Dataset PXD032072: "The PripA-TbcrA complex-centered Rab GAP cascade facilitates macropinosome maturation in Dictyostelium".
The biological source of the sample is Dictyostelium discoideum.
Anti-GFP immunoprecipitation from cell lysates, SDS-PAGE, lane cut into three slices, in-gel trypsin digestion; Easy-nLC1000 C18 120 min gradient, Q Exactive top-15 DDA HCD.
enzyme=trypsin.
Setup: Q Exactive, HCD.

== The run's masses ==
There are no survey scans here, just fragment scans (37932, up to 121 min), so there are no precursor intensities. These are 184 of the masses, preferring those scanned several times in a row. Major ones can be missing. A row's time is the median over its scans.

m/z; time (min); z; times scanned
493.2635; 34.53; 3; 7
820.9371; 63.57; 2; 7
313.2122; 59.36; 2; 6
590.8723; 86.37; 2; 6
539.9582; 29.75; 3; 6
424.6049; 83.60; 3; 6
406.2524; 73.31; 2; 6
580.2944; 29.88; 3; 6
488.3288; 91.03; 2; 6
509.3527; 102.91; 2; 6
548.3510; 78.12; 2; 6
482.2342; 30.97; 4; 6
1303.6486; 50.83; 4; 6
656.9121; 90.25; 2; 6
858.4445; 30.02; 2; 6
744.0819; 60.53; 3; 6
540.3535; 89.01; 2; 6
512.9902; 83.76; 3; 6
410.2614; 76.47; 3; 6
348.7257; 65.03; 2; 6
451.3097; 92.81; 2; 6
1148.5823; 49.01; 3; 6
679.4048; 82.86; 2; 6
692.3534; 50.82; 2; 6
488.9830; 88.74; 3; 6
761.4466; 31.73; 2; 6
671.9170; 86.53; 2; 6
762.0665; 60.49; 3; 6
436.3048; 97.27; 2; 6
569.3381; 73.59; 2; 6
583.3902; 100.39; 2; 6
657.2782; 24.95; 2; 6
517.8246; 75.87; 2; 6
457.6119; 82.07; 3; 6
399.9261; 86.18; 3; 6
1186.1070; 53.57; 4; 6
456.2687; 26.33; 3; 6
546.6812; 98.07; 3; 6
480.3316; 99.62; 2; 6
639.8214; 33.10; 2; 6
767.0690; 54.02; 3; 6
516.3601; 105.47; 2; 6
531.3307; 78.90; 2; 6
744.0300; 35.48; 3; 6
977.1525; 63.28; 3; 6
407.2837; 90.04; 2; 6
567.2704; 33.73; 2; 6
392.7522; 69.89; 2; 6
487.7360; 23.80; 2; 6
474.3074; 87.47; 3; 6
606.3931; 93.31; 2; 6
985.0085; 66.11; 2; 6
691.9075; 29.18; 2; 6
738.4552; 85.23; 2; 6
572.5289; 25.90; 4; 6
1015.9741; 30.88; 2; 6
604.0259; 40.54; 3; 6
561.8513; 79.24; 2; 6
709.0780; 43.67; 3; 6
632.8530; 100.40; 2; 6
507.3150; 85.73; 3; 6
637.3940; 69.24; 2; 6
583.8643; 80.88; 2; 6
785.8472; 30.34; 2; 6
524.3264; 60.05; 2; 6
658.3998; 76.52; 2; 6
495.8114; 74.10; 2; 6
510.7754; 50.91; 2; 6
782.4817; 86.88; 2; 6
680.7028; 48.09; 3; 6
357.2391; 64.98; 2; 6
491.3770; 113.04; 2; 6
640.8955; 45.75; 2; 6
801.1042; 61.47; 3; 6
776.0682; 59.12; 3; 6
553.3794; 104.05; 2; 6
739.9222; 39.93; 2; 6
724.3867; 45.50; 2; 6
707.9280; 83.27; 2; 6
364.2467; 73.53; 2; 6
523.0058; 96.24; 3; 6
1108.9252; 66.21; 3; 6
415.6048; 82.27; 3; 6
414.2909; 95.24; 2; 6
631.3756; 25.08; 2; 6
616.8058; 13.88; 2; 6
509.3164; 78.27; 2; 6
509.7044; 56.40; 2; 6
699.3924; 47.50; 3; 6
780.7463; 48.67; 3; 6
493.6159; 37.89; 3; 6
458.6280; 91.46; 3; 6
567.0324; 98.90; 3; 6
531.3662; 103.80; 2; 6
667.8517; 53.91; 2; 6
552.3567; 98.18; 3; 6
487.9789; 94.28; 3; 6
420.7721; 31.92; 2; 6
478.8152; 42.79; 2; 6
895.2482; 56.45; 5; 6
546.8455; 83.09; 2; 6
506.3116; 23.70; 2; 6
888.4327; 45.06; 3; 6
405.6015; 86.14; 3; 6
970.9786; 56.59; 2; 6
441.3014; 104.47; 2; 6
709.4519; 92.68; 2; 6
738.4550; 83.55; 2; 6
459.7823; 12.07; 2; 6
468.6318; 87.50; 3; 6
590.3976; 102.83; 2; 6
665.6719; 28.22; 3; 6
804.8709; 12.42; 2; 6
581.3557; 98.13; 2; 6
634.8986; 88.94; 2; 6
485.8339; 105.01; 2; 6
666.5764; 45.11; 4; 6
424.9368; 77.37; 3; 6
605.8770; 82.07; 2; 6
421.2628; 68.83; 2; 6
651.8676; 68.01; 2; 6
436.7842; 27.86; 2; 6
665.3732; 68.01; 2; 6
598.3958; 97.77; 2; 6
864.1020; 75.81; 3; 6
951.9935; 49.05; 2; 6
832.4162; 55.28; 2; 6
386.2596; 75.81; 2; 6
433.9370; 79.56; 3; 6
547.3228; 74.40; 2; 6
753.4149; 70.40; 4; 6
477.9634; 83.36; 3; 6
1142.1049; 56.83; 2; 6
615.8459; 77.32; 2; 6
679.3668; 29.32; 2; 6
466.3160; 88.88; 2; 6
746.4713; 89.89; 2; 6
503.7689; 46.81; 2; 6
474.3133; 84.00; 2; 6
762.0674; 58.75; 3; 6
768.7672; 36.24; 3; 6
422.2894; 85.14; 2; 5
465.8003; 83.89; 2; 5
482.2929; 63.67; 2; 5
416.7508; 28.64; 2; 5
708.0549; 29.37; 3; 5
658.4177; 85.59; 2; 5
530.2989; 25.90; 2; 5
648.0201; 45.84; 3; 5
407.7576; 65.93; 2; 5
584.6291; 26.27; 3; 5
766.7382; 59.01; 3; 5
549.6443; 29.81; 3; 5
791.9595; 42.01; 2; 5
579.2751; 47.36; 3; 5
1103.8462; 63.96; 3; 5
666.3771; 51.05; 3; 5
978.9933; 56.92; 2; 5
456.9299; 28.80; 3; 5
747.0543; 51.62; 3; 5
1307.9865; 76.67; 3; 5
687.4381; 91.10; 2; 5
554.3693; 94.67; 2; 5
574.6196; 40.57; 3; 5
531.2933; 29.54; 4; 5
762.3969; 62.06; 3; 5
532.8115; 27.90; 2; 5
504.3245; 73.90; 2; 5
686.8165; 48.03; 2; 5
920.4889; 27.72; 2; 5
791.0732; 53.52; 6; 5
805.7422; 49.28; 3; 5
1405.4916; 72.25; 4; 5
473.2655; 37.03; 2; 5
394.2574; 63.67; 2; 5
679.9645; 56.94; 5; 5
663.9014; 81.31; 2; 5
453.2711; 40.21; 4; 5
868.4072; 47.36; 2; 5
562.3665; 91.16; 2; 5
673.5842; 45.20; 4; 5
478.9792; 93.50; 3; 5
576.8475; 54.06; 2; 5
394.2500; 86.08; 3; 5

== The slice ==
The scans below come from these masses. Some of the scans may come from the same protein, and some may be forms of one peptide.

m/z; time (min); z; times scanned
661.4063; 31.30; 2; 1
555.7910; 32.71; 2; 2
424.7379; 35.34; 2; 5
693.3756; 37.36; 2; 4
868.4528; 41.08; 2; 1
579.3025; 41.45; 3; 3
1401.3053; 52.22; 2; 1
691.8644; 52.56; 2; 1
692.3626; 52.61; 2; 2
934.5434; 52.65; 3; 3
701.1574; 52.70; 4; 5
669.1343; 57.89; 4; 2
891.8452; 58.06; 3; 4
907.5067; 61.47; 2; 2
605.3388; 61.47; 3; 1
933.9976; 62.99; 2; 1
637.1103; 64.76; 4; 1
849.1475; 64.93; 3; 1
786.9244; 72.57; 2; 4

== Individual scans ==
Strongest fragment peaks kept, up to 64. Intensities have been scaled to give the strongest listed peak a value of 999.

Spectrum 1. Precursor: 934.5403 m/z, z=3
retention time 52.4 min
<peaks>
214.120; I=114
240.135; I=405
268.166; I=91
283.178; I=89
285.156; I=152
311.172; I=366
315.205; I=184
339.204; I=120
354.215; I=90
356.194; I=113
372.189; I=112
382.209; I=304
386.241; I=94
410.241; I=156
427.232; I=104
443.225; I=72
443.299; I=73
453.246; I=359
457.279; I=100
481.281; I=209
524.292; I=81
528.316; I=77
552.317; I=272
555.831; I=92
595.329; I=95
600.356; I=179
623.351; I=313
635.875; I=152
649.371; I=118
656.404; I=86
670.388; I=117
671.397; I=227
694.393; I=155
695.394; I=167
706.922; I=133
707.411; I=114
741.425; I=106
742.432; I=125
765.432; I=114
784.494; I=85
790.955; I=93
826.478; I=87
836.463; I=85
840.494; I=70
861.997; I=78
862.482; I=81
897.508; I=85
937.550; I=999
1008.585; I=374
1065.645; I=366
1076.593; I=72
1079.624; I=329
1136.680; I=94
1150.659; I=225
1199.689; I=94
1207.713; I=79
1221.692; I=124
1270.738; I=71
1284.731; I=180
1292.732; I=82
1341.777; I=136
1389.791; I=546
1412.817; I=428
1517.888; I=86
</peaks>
Shortlist:
  KKVDSILSVSAAAAAPAAAAAPVAAAAAAPAK | 0.99
Interpreted peaks: 214.12: AAA internal; 240.14: AAP internal; 268.17: APV internal; 285.16: AAAA internal; 311.17: AAAP internal; 315.21: y3; 339.20: AAPV internal; 382.21: PAAAA internal; 386.24: y4; 410.24: PVAAA internal; 453.25: PAAAAA internal; 457.28: y5; 481.28: PVAAAA internal; 528.32: y6; 555.83: b11-H2O(2+); 600.36: b12(2+); 635.88: b13(2+); 670.39: y8; 695.39: y17(2+); 706.92: b15(2+); 741.43: y9; 784.49: b7; 790.96: b17(2+); 826.48: b18(2+); 840.49: y10; 862.00: b19(2+); 897.51: b20(2+); 937.55: y11; 1008.59: y12; 1079.62: y13; 1150.66: y14; 1199.69: b12; 1221.69: y15; 1270.74: b13; 1292.73: y16; 1341.78: b14; 1389.79: y17; 1412.82: b15

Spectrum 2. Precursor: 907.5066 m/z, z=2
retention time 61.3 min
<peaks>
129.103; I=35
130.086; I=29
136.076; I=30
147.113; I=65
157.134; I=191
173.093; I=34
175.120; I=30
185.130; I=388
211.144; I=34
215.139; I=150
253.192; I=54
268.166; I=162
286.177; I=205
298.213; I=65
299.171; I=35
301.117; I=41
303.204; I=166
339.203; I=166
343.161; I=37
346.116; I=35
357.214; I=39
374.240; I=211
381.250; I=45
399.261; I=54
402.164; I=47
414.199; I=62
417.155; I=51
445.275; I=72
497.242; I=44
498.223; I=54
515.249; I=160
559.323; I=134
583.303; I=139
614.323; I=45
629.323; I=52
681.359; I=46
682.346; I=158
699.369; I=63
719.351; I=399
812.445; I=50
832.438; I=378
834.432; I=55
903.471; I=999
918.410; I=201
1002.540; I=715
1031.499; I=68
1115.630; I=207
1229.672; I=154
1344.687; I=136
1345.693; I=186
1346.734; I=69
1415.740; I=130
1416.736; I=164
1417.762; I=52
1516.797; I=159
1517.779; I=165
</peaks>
Shortlist:
  LAITADNLVALC[+57.0215]NAAGVK | 0.99
Interpreted peaks: 129.10: y1-H2O; 130.09: y1-NH3; 147.11: y1; 157.13: a2; 173.09: TA internal; 185.13: b2; 215.14: IT internal; 286.18: y3-NH3; 298.21: b3; 299.17: AAGV internal; 301.12: ADN internal; 303.20: y3; 343.16: DNL internal; 346.12: C[+57.0215]NA internal; 357.21: y4-NH3; 374.24: y4; 381.25: b4-H2O; 399.26: b4; 402.16: TADN internal; 414.20: ADNL internal; 417.16: C[+57.0215]NAA internal; 445.28: y5; 559.32: y6; 681.36: b7-H2O; 682.35: b7-NH3; 699.37: b7; 719.35: y7; 812.45: b8; 832.44: y8; 903.47: y9; 1002.54: y10; 1115.63: y11; 1229.67: y12; 1344.69: y13; 1345.69: y13 isotope; 1415.74: y14; 1416.74: y14 isotope; 1516.80: y15

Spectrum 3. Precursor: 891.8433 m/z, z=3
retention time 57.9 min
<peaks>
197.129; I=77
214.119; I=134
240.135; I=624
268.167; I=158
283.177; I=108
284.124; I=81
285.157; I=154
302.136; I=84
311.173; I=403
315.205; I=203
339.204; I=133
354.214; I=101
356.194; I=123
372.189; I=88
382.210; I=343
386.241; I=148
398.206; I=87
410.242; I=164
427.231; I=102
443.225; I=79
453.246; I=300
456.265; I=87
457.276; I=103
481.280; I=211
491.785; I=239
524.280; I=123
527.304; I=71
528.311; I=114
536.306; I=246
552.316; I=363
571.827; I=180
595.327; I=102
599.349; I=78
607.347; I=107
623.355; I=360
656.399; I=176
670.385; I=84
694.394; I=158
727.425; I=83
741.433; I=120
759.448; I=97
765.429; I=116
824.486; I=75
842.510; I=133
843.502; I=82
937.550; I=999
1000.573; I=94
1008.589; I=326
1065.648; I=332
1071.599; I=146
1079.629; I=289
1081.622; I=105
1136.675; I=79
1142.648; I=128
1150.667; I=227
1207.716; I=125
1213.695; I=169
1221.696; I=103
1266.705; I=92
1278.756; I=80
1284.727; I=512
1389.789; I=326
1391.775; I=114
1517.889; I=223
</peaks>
Against scan 1, the neutral mass is about 128.09 Da lighter. Recurring here: that scan's y8, y9, y11, y12, y13, y14, y15 and y17. Moved by the same mass, divided by the ion's charge: scan 1's b7 to 656.40 (b6 here), b12 to 1071.60 (b11 here), b12(2+) to 536.31 (b11(2+) here), b13 to 1142.65 (b12 here), b13(2+) to 571.83 (b12(2+) here).
Shortlist:
  KVDSILSVSAAAAAPAAAAAPVAAAAAAPAK | 0.99
Interpreted peaks: 197.13: PV internal; 214.12: AAA internal; 240.14: AAP internal; 268.17: APV internal; 284.12: VDS-H2O internal; 285.16: AAAA internal; 302.14: VDS internal; 311.17: AAAP internal; 315.21: y3; 339.20: AAPV internal; 382.21: PAAAA internal; 386.24: y4; 410.24: PVAAA internal; 453.25: PAAAAA internal; 456.27: b9-H2O(2+); 457.28: y5; 481.28: PVAAAA internal; 491.79: b10-H2O(2+); 527.30: b11-H2O(2+); 528.31: y6; 536.31: b11(2+); 571.83: b12(2+); 599.35: y7; 607.35: b13(2+); 656.40: b6; 670.39: y8; 741.43: y9; 824.49: b8-H2O; 842.51: b8; 937.55: y11; 1000.57: b10; 1008.59: y12; 1071.60: b11; 1079.63: y13; 1142.65: b12; 1150.67: y14; 1213.70: b13; 1221.70: y15; 1266.71: b14-H2O; 1284.73: b14; 1389.79: y17

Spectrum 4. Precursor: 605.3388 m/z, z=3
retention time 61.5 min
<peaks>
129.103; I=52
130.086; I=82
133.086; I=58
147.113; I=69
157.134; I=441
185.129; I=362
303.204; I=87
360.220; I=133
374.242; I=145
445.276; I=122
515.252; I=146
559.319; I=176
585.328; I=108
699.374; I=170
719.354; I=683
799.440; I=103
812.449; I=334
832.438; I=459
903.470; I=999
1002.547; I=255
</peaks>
The same neutral mass as scan 2, in a different charge state and at about the same time. The peaks in common include scan 2's y3, y4, y5, y6, y7, y8, y9 and y10.
Shortlist:
  LAITADNLVALC[+57.0215]NAAGVK | 0.99
Interpreted peaks: 129.10: y1-H2O; 130.09: y1-NH3; 147.11: y1; 157.13: a2; 185.13: b2; 303.20: y3; 374.24: y4; 445.28: y5; 559.32: y6; 585.33: b6; 699.37: b7; 719.35: y7; 812.45: b8; 832.44: y8; 903.47: y9; 1002.55: y10

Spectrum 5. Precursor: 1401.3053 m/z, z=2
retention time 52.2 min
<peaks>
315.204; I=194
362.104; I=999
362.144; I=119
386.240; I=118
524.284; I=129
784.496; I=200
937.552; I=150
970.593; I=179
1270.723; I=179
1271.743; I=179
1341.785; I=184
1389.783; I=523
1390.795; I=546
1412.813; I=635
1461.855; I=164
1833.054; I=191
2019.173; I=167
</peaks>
The same neutral mass as scan 1, in a different charge state and at about the same time. The peaks in common include scan 1's b7, b13, b14, b15, y3, y4, y11 and y17.
Shortlist:
  KKVDSILSVSAAAAAPAAAAAPVAAAAAAPAK | 0.90
Interpreted peaks: 315.20: y3; 386.24: y4; 784.50: b7; 937.55: y11; 970.59: b9; 1270.72: b13; 1341.79: b14; 1389.78: y17; 1390.80: y17 isotope; 1412.81: b15

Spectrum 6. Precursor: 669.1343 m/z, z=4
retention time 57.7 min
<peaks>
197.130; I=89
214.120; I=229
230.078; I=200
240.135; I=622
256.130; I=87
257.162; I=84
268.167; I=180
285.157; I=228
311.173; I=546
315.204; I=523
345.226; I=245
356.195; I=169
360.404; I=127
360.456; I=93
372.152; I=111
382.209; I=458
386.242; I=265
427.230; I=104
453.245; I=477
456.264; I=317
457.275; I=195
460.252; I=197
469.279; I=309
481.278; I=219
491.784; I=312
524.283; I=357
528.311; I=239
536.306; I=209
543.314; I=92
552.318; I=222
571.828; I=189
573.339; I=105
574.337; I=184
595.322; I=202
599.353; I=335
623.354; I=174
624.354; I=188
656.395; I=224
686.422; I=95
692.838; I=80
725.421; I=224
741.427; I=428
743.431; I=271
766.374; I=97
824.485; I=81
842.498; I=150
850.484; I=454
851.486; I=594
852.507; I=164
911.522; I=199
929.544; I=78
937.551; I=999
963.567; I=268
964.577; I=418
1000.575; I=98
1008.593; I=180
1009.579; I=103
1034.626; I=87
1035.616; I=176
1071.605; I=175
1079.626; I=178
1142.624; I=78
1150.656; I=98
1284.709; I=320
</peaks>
Same neutral mass as scan 3, at another charge and at about the same time. Recurring here: scan 3's y5, y6, y7, y9, y11, y12, y13 and y14.
Shortlist:
  KVDSILSVSAAAAAPAAAAAPVAAAAAAPAK | 0.99
Interpreted peaks: 197.13: PV internal; 214.12: AAA internal; 240.14: AAP internal; 268.17: APV internal; 285.16: AAAA internal; 311.17: AAAP internal; 315.20: y3; 382.21: PAAAA internal; 386.24: y4; 453.25: PAAAAA internal; 456.26: b9-H2O(2+); 457.28: y5; 469.28: y11(2+); 481.28: PVAAAA internal; 491.78: b10-H2O(2+); 528.31: y6; 536.31: b11(2+); 543.31: b5; 571.83: b12(2+); 599.35: y7; 656.40: b6; 725.42: b7-H2O; 741.43: y9; 743.43: b7; 824.49: b8-H2O; 842.50: b8; 911.52: b9-H2O; 929.54: b9; 937.55: y11; 1000.58: b10; 1008.59: y12; 1071.61: b11; 1079.63: y13; 1142.62: b12; 1150.66: y14; 1284.71: b14

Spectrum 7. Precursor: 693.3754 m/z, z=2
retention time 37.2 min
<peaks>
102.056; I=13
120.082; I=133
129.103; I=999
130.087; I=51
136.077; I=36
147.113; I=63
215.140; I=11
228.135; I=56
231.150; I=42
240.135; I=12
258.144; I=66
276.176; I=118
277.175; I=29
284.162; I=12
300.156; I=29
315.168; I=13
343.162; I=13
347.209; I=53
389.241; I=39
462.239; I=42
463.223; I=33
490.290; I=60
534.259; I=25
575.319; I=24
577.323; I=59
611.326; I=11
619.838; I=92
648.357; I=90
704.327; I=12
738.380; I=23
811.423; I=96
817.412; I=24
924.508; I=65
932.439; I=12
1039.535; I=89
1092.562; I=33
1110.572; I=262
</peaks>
Shortlist:
  FKADLYASTLEK | 0.99
Interpreted peaks: 102.06: imm E; 120.08: imm F; 129.10: y1-H2O; 130.09: y1-NH3; 136.08: imm Y; 147.11: y1; 215.14: TL internal; 258.14: y2-H2O; 276.18: b2; 300.16: ADL internal; 315.17: KAD internal; 347.21: b3; 389.24: y3; 462.24: b4; 463.22: ADLY internal; 490.29: y4; 575.32: b5; 577.32: y5; 611.33: y11-NH3(2+); 619.84: y11(2+); 648.36: y6; 738.38: b6; 811.42: y7; 924.51: y8; 1039.54: y9

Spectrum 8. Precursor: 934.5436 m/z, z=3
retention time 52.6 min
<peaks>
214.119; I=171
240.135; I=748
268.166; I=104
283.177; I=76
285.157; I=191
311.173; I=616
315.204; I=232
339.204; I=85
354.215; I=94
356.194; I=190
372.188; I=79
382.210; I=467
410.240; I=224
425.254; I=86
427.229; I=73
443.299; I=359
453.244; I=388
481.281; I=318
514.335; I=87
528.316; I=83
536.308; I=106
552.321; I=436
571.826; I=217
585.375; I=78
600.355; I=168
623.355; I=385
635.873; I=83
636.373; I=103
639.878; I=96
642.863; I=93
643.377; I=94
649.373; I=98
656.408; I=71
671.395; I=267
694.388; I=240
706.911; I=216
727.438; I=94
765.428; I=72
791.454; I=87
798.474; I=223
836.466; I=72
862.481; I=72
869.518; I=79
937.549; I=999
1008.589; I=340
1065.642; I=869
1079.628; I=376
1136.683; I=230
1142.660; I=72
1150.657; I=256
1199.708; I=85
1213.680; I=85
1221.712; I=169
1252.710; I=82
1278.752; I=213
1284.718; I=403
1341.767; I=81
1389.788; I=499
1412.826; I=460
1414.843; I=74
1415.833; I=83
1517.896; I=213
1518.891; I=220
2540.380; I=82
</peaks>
Compared with scan 6, the neutral mass is about 128.10 Da heavier. Recurring here: scan 6's b6, b11(2+), b12(2+) and b14. Shifted by that mass: scan 6's y3 to 443.30 (y4 here), y4 to 514.34 (y5 here), y5 to 585.38 (y6 here), y7 to 727.44 (y8 here), y9 to 869.52 (y10 here).
Shortlist:
  KVDSILSVSAAAAAPAAAAAPVAAAAAAPAKK | 0.90
Interpreted peaks: 214.12: AAA internal; 240.14: AAP internal; 268.17: APV internal; 285.16: AAAA internal; 311.17: AAAP internal; 315.20: a3; 339.20: AAPV internal; 382.21: PAAAA internal; 410.24: PVAAA internal; 443.30: y4; 453.24: PAAAAA internal; 481.28: PVAAAA internal; 514.34: y5; 536.31: b11(2+); 571.83: b12(2+); 585.38: y6; 639.88: y15(2+); 642.86: b14(2+); 656.41: b6; 727.44: y8; 798.47: y9; 869.52: y10; 1065.64: y12; 1136.68: y13; 1142.66: b12; 1213.68: b13; 1278.75: y15; 1284.72: b14; 1517.90: y18; 1518.89: y18 isotope

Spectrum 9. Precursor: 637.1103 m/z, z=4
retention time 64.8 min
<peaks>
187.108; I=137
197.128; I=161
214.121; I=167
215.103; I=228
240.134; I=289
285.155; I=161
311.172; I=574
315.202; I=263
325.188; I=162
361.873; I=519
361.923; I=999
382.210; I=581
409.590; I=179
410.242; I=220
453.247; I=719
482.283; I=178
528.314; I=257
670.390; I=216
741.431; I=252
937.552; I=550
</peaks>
Compared with scan 3, this peptide measures about 128.10 Da lighter. Recurring here: scan 3's y3, y6, y8, y9 and y11.
Shortlist:
  VDSILSVSAAAAAPAAAAAPVAAAAAAPAK | 0.60
Interpreted peaks: 187.11: a2; 214.12: AAA internal; 215.10: b2; 240.13: AAP internal; 285.16: AAAA internal; 311.17: AAAP internal; 315.20: y3; 382.21: PAAAA internal; 410.24: PVAAA internal; 453.25: PAAAAA internal; 528.31: y6; 670.39: y8; 741.43: y9; 937.55: y11

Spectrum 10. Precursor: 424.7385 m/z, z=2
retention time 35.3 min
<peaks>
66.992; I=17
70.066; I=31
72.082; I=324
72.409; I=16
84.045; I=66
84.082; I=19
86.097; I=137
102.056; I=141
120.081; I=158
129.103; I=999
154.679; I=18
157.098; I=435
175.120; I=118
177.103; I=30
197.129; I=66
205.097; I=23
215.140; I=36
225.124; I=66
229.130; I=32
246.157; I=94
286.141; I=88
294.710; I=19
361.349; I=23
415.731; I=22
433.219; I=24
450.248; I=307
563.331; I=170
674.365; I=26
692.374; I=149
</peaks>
Shortlist:
  GVELGFAR | 0.99
Interpreted peaks: 72.08: imm V; 84.05: imm E-H2O; 86.10: imm L/I; 102.06: imm E; 120.08: imm F; 129.10: a2; 157.10: b2; 175.12: y1; 177.10: GF-CO internal; 205.10: GF internal; 229.13: y2-NH3; 246.16: y2; 286.14: b3; 415.73: precursor-H2O(2+); 433.22: y4-NH3; 450.25: y4; 563.33: y5; 674.37: y6-H2O; 692.37: y6

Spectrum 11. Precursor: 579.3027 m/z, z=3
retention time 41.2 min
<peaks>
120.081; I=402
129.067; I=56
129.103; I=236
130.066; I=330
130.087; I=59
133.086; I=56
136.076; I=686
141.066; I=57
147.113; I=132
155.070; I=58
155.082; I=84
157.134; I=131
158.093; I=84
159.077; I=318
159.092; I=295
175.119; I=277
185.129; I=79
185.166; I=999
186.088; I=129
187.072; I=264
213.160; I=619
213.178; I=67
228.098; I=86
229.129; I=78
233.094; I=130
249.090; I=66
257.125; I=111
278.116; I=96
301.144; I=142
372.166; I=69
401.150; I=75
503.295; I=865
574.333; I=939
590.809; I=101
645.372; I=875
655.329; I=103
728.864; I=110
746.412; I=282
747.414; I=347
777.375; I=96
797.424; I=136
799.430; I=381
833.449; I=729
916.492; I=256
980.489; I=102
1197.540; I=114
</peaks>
Shortlist:
  VLAGGAWTM[+15.9949]STAAGATVR | 0.90
Interpreted peaks: 129.07: AG internal; 157.13: LA-CO internal; 158.09: y1-NH3; 159.09: imm W; 175.12: y1; 185.13: LA internal; 185.17: a2; 186.09: AGG internal; 213.16: b2; 249.09: TM[+15.9949] internal; 257.13: AGGA internal; 372.17: GGAW internal; 503.30: y5; 574.33: y6; 645.37: y7; 746.41: y8; 833.45: y9; 916.49: y10-CH4SO; 980.49: y10

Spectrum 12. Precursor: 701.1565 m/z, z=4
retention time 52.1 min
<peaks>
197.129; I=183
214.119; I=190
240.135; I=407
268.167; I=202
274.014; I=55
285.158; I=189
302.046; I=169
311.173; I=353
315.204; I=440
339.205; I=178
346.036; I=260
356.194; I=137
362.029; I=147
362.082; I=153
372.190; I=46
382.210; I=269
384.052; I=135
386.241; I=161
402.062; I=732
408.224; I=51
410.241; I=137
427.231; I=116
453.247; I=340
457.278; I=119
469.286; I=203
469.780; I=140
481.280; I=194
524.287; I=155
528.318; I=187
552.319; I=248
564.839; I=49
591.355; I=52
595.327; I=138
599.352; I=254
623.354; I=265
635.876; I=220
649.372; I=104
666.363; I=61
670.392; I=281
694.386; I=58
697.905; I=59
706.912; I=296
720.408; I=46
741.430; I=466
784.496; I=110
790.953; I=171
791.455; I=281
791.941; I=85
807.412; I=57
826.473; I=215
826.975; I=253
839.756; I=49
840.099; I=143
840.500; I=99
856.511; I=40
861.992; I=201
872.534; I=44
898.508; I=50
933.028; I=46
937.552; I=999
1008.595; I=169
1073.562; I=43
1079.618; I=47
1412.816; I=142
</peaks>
The same neutral mass as scan 5, at another charge and at about the same time. The peaks in common include that scan's b7, b15, y3, y4 and y11.
Shortlist:
  KKVDSILSVSAAAAAPAAAAAPVAAAAAAPAK | 0.99
Interpreted peaks: 197.13: PV internal; 214.12: AAA internal; 240.14: AAP internal; 268.17: APV internal; 285.16: AAAA internal; 311.17: AAAP internal; 315.20: y3; 339.21: AAPV internal; 382.21: PAAAA internal; 386.24: y4; 410.24: PVAAA internal; 453.25: PAAAAA internal; 457.28: y5; 469.29: y11(2+); 481.28: PVAAAA internal; 528.32: y6; 564.84: b11(2+); 591.36: b12-H2O(2+); 599.35: y7; 635.88: b13(2+); 670.39: y8; 697.91: b15-H2O(2+); 706.91: b15(2+); 741.43: y9; 784.50: b7; 790.95: b17(2+); 791.46: b17(2+) isotope; 826.47: b18(2+); 826.98: b18(2+) isotope; 840.50: y10; 861.99: b19(2+); 933.03: b21(2+); 937.55: y11; 1008.60: y12; 1079.62: y13; 1412.82: b15

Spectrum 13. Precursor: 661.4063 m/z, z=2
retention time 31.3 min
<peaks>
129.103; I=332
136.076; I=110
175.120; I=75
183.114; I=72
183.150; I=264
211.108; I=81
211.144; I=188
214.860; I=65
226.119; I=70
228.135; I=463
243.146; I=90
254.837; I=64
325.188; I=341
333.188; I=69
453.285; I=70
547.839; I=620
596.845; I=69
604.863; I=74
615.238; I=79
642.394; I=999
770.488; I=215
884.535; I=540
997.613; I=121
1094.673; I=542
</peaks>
Shortlist:
  INPLNKPVLGTR | 0.99
Interpreted peaks: 175.12: y1; 183.15: PL-CO internal; 211.11: b2-NH3; 211.14: PL internal; 228.14: b2; 243.15: NK internal; 325.19: b3; 333.19: y3; 453.29: PLNK internal; 547.84: y10(2+); 604.86: y11(2+); 642.39: y6; 770.49: y7; 884.54: y8; 997.61: y9; 1094.67: y10

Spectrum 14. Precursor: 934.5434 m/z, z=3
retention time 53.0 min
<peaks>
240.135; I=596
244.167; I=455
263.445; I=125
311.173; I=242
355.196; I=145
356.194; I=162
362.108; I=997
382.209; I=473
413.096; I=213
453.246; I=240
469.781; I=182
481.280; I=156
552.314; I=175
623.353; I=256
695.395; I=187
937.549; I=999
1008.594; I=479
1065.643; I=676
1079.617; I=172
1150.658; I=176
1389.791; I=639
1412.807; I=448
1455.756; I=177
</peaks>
Same precursor as scan 1. Recurring here: scan 1's b15, y11, y12, y13, y14, y17 and y17(2+).
Shortlist:
  KKVDSILSVSAAAAAPAAAAAPVAAAAAAPAK | 0.60
Interpreted peaks: 240.14: AAP internal; 311.17: AAAP internal; 382.21: PAAAA internal; 453.25: PAAAAA internal; 481.28: PVAAAA internal; 695.40: y17(2+); 937.55: y11; 1008.59: y12; 1079.62: y13; 1150.66: y14; 1389.79: y17; 1412.81: b15

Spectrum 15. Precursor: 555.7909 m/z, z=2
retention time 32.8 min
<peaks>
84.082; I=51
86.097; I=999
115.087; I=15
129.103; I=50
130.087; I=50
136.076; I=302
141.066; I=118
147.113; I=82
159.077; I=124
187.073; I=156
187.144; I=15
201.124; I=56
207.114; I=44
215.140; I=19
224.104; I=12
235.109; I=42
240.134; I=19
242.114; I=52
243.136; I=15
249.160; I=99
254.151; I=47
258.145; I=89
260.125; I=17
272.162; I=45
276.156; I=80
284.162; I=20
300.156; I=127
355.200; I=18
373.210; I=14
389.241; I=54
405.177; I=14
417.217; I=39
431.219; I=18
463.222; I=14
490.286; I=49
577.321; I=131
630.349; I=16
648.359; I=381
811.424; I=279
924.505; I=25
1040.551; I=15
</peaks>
Against scan 7, the neutral mass is about 275.17 Da lighter. Recurring here: scan 7's y1, y3, y4, y5, y6, y7 and y8. Moved by the same mass: that scan's b4 to 187.07 (b2 here), b5 to 300.16 (b3 here), b6 to 463.22 (b4 here).
Shortlist:
  ADLYASTLEK | 0.99
Interpreted peaks: 84.08: imm K-NH3; 86.10: imm L/I; 129.10: y1-H2O; 130.09: y1-NH3; 136.08: imm Y; 147.11: y1; 159.08: a2; 187.07: b2; 187.14: TL-CO internal; 207.11: YA-CO internal; 215.14: TL internal; 235.11: YA internal; 242.11: AST-H2O internal; 243.14: LE internal; 258.15: y2-H2O; 260.13: AST internal; 272.16: a3; 276.16: y2; 300.16: b3; 373.21: ASTL internal; 389.24: y3; 463.22: b4; 490.29: y4; 577.32: y5; 630.35: y6-H2O; 648.36: y6; 811.42: y7; 924.51: y8

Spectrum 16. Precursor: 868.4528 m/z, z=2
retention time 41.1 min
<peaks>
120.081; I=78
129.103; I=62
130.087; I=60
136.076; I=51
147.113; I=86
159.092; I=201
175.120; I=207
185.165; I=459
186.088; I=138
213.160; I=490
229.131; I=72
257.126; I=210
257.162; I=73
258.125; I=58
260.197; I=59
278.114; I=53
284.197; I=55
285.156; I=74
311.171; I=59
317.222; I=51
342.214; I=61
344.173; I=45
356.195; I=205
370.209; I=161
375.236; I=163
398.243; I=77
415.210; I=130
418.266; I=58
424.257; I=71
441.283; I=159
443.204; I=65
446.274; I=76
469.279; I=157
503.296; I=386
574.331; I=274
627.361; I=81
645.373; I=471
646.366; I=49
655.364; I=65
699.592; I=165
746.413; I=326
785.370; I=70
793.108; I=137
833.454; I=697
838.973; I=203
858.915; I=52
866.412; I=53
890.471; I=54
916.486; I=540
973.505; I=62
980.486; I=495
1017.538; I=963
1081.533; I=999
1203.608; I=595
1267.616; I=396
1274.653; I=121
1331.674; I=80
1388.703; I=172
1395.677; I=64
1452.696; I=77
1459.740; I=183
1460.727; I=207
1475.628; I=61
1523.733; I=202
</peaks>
Same neutral mass as scan 11, in a different charge state and at about the same time. Shared peaks include that scan's b2, y1, y5, y6, y7, y8, y9 and y10.
Shortlist:
  VLAGGAWTM[+15.9949]STAAGATVR | 0.99
Interpreted peaks: 159.09: imm W; 175.12: y1; 185.17: a2; 186.09: AGG internal; 213.16: b2; 257.13: AGGA internal; 257.16: y2-NH3; 258.13: AW internal; 284.20: b3; 375.24: y3; 398.24: b5; 441.28: a6; 446.27: y4; 469.28: b6; 503.30: y5; 574.33: y6; 627.36: y7-H2O; 645.37: y7; 655.36: b7; 746.41: y8; 833.45: y9; 916.49: y10-CH4SO; 980.49: y10; 1017.54: y11-CH4SO; 1081.53: y11; 1267.62: y12; 1274.65: y13-CH4SO; 1331.67: y14-CH4SO; 1388.70: y15-CH4SO; 1395.68: y14; 1452.70: y15; 1459.74: y16-CH4SO; 1523.73: y16

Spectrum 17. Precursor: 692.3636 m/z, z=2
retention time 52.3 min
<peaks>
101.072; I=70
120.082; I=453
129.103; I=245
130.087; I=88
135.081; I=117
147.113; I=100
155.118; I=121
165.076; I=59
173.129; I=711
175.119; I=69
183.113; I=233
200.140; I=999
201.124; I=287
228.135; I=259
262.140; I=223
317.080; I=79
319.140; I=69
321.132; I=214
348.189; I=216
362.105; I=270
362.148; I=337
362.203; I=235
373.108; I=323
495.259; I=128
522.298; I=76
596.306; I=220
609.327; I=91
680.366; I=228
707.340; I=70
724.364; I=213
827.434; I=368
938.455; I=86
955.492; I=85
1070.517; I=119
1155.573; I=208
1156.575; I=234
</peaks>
Shortlist:
  NLGNFIQTFSNK selected as M+1 | 0.98
Interpreted peaks: 101.07: imm Q; 120.08: imm F; 129.10: y1-H2O; 130.09: y1-NH3; 147.11: y1; 200.14: a2; 228.14: b2; 319.14: GNF internal; 348.19: y3; 495.26: y4; 596.31: y5; 707.34: y6-NH3; 724.36: y6; 1155.57: y10; 1156.58: y10 isotope

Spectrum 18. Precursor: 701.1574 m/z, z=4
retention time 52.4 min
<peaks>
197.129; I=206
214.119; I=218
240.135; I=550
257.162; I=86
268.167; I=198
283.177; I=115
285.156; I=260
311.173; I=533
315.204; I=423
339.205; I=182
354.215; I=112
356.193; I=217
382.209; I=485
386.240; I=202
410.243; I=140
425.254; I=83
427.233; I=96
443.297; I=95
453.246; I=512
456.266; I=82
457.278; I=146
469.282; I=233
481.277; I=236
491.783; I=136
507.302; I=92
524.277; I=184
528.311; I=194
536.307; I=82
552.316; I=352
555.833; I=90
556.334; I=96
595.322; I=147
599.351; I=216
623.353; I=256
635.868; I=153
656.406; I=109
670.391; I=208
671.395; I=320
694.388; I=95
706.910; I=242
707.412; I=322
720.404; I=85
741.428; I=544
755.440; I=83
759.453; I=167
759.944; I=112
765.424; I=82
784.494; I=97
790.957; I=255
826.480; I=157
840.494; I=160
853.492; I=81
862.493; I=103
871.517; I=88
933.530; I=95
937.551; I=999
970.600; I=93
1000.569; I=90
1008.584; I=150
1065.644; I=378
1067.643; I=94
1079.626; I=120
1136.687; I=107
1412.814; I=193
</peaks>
The same neutral mass as scan 1, at another charge and at about the same time. Shared peaks include scan 1's y5, y6, y8, y9, y10, y11, y12 and y13.
Shortlist:
  KKVDSILSVSAAAAAPAAAAAPVAAAAAAPAK | 0.99
Interpreted peaks: 197.13: PV internal; 214.12: AAA internal; 240.14: AAP internal; 268.17: APV internal; 285.16: AAAA internal; 311.17: AAAP internal; 315.20: y3; 339.21: AAPV internal; 382.21: PAAAA internal; 386.24: y4; 410.24: PVAAA internal; 453.25: PAAAAA internal; 457.28: y5; 469.28: y11(2+); 481.28: PVAAAA internal; 528.31: y6; 555.83: b11-H2O(2+); 556.33: b11-H2O(2+) isotope; 599.35: y7; 635.87: b13(2+); 670.39: y8; 706.91: b15(2+); 707.41: b15(2+) isotope; 741.43: y9; 755.44: b16(2+); 784.49: b7; 790.96: b17(2+); 826.48: b18(2+); 840.49: y10; 853.49: b19-NH3(2+); 871.52: b8; 937.55: y11; 970.60: b9; 1008.58: y12; 1079.63: y13; 1412.81: b15

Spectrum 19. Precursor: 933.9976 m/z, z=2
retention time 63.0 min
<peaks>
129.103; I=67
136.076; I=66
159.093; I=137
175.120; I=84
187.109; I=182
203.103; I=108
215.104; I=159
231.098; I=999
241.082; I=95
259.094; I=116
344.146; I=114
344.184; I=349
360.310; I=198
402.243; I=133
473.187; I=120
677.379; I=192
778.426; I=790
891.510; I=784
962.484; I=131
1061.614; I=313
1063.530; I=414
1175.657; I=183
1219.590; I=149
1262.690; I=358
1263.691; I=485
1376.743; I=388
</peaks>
Shortlist:
  TELFNSNGLITQFQVR | 0.99
Interpreted peaks: 175.12: y1; 203.10: a2; 231.10: b2; 344.18: b3; 402.24: y3; 677.38: y5; 778.43: y6; 891.51: y7; 1061.61: y9; 1175.66: y10; 1262.69: y11; 1263.69: y11 isotope; 1376.74: y12

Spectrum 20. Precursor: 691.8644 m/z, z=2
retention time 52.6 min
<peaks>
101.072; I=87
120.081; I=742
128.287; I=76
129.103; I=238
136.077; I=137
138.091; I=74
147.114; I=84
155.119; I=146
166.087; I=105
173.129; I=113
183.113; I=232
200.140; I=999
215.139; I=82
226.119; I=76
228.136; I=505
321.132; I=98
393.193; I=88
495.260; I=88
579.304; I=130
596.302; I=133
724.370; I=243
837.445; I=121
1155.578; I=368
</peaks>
Shortlist:
  NLGNFIQTFSNK | 0.99
Interpreted peaks: 101.07: imm Q; 120.08: imm F; 129.10: y1-H2O; 147.11: y1; 200.14: a2; 228.14: b2; 495.26: y4; 596.30: y5; 724.37: y6; 837.45: y7; 1155.58: y10

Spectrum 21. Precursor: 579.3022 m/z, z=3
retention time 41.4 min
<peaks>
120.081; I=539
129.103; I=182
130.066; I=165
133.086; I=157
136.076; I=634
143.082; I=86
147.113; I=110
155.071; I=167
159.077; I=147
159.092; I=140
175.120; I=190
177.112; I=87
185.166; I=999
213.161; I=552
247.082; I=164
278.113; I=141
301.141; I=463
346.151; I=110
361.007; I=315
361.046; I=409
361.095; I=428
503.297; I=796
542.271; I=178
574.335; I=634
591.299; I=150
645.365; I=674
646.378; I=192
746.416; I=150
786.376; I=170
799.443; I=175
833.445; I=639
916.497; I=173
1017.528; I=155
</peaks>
The same precursor as scan 11 and at about the same time. The peaks in common include scan 11's b2, y1, y5, y6, y7, y8 and y9.
Shortlist:
  VLAGGAWTM[+15.9949]STAAGATVR | 0.90
Interpreted peaks: 143.08: AA internal; 159.09: imm W; 175.12: y1; 185.17: a2; 213.16: b2; 503.30: y5; 574.34: y6; 645.37: y7; 746.42: y8; 833.45: y9

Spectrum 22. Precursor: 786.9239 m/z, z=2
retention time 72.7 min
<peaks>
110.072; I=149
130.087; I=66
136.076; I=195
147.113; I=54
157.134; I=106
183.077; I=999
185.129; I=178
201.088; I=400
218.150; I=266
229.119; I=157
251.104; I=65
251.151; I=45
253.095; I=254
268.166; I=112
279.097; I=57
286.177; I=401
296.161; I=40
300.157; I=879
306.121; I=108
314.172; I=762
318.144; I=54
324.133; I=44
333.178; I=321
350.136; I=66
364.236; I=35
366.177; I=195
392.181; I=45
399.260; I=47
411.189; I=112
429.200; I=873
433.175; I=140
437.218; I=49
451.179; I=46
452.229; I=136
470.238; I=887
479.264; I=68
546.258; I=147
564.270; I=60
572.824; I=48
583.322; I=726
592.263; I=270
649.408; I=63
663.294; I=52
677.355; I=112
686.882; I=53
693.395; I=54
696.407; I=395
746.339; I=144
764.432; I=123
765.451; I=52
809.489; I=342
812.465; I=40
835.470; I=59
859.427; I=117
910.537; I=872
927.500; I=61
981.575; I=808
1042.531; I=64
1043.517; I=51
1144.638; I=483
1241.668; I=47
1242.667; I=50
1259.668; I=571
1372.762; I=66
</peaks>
Shortlist:
  [+42.0106]-SALDYATLILHDAK | 0.99
Interpreted peaks: 110.07: imm H; 130.09: y1-NH3; 136.08: imm Y; 147.11: y1; 157.13: AL-CO internal; 183.08: b2-H2O; 185.13: AL internal; 201.09: b2; 218.15: y2; 229.12: LD internal; 251.10: DY-CO internal; 251.15: LH internal; 253.10: HD internal; 279.10: DY internal; 286.18: a3; 296.16: b3-H2O; 300.16: ALD internal; 314.17: b3; 324.13: HDA internal; 333.18: y3; 350.14: DYA internal; 364.24: ILH internal; 366.18: LHD internal; 392.18: LDY internal; 399.26: ATLI internal; 411.19: b4-H2O; 429.20: b4; 437.22: LHDA internal; 452.23: y4-H2O; 470.24: y4; 479.26: ILHD internal; 564.27: a5; 572.82: y10(2+); 583.32: y5; 592.26: b5; 663.29: b6; 686.88: y12(2+); 696.41: y6; 746.34: b7-H2O; 809.49: y7; 859.43: b8-H2O; 910.54: y8; 981.58: y9; 1144.64: y10; 1241.67: y11-H2O; 1242.67: y11-H2O isotope; 1259.67: y11; 1372.76: y12

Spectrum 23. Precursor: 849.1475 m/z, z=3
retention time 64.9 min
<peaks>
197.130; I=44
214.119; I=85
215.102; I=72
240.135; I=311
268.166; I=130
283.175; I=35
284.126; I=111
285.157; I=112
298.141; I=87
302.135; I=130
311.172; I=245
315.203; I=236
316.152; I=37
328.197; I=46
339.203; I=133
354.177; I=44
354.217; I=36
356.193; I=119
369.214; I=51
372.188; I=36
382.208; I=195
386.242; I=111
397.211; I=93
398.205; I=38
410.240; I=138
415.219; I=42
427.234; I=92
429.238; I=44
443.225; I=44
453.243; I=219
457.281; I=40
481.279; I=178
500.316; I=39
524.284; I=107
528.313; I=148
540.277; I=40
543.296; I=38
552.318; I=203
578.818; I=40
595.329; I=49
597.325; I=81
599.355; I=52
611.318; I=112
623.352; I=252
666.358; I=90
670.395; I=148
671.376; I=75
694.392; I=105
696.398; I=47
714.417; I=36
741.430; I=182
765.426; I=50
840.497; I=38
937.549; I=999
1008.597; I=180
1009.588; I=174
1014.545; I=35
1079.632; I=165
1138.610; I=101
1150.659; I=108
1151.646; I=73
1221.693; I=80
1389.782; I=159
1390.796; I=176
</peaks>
Against scan 3, this peptide measures about 128.09 Da lighter. Shared peaks include scan 3's y8, y9, y11, y12, y13, y14, y15 and y17. Moved by the same mass: that scan's b6 to 528.31 (b5 here), b8 to 714.42 (b7 here), b12 to 1014.55 (b11 here).
Shortlist:
  VDSILSVSAAAAAPAAAAAPVAAAAAAPAK | 0.99
Interpreted peaks: 197.13: PV internal; 214.12: AAA internal; 215.10: b2; 240.14: AAP internal; 268.17: APV internal; 284.13: b3-H2O; 285.16: AAAA internal; 298.14: DSI-H2O internal; 302.14: b3; 311.17: AAAP internal; 315.20: y3; 316.15: DSI internal; 339.20: AAPV internal; 369.21: y4-NH3; 382.21: PAAAA internal; 386.24: y4; 397.21: b4-H2O; 410.24: PVAAA internal; 415.22: b4; 429.24: DSIL internal; 457.28: y5; 481.28: PVAAAA internal; 528.31: b5; 597.33: b6-H2O; 599.36: y7; 670.40: y8; 696.40: b7-H2O; 714.42: b7; 741.43: y9; 840.50: y10; 937.55: y11; 1008.60: y12; 1014.55: b11; 1079.63: y13; 1138.61: b13-H2O; 1150.66: y14; 1221.69: y15; 1389.78: y17; 1390.80: y17 isotope

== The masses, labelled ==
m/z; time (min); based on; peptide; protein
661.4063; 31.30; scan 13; INPLNKPVLGTR; Large ribosomal subunit protein uL23m (Q86HC7)
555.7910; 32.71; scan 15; ADLYASTLEK; rplp1B
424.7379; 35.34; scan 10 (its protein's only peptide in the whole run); GVELGFAR; rpl29 (rests on one peptide)
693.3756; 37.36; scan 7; FKADLYASTLEK; rplp1B
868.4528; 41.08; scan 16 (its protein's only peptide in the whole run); VLAGGAWTM[+15.9949]STAAGATVR; rpl37A (rests on one peptide)
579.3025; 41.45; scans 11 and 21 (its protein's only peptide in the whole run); VLAGGAWTM[+15.9949]STAAGATVR; rpl37A (rests on one peptide)
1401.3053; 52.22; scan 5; KKVDSILSVSAAAAAPAAAAAPVAAAAAAPAK; rplp1B
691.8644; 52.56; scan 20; NLGNFIQTFSNK; DDB_G0288137
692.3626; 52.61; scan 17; NLGNFIQTFSNK selected as M+1; DDB_G0288137
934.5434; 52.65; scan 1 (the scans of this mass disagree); KKVDSILSVSAAAAAPAAAAAPVAAAAAAPAK; rplp1B
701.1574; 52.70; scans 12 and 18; KKVDSILSVSAAAAAPAAAAAPVAAAAAAPAK; rplp1B
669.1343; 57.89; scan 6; KVDSILSVSAAAAAPAAAAAPVAAAAAAPAK; rplp1B
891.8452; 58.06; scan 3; KVDSILSVSAAAAAPAAAAAPVAAAAAAPAK; rplp1B
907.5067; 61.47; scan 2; LAITADNLVALC[+57.0215]NAAGVK; rplp1B
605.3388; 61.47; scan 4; LAITADNLVALC[+57.0215]NAAGVK; rplp1B
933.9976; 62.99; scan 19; TELFNSNGLITQFQVR; DDB_G0288137
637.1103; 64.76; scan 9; VDSILSVSAAAAAPAAAAAPVAAAAAAPAK (uncertain); rplp1B, if the peptide is right
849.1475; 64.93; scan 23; VDSILSVSAAAAAPAAAAAPVAAAAAAPAK; rplp1B
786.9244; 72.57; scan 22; [+42.0106]-SALDYATLILHDAK; rplp1B

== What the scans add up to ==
- Scans 1, 2, 3, 4, 5, 6, 7, 8, 12, 15, 18, 22 and 23: 8 peptides of 60S acidic ribosomal protein P1 beta (rplp1B, Q54JK3). These scans cover residues 2-33 and 37-81 of its 100 residues. Scans 9 and 14 may belong here too.
- Scans 17, 19 and 20: 2 peptides of Putative uncharacterized protein DDB_G0288137 (DDB_G0288137, Q54JD2). These scans cover residues 7-18 and 66-81 of its 321 residues.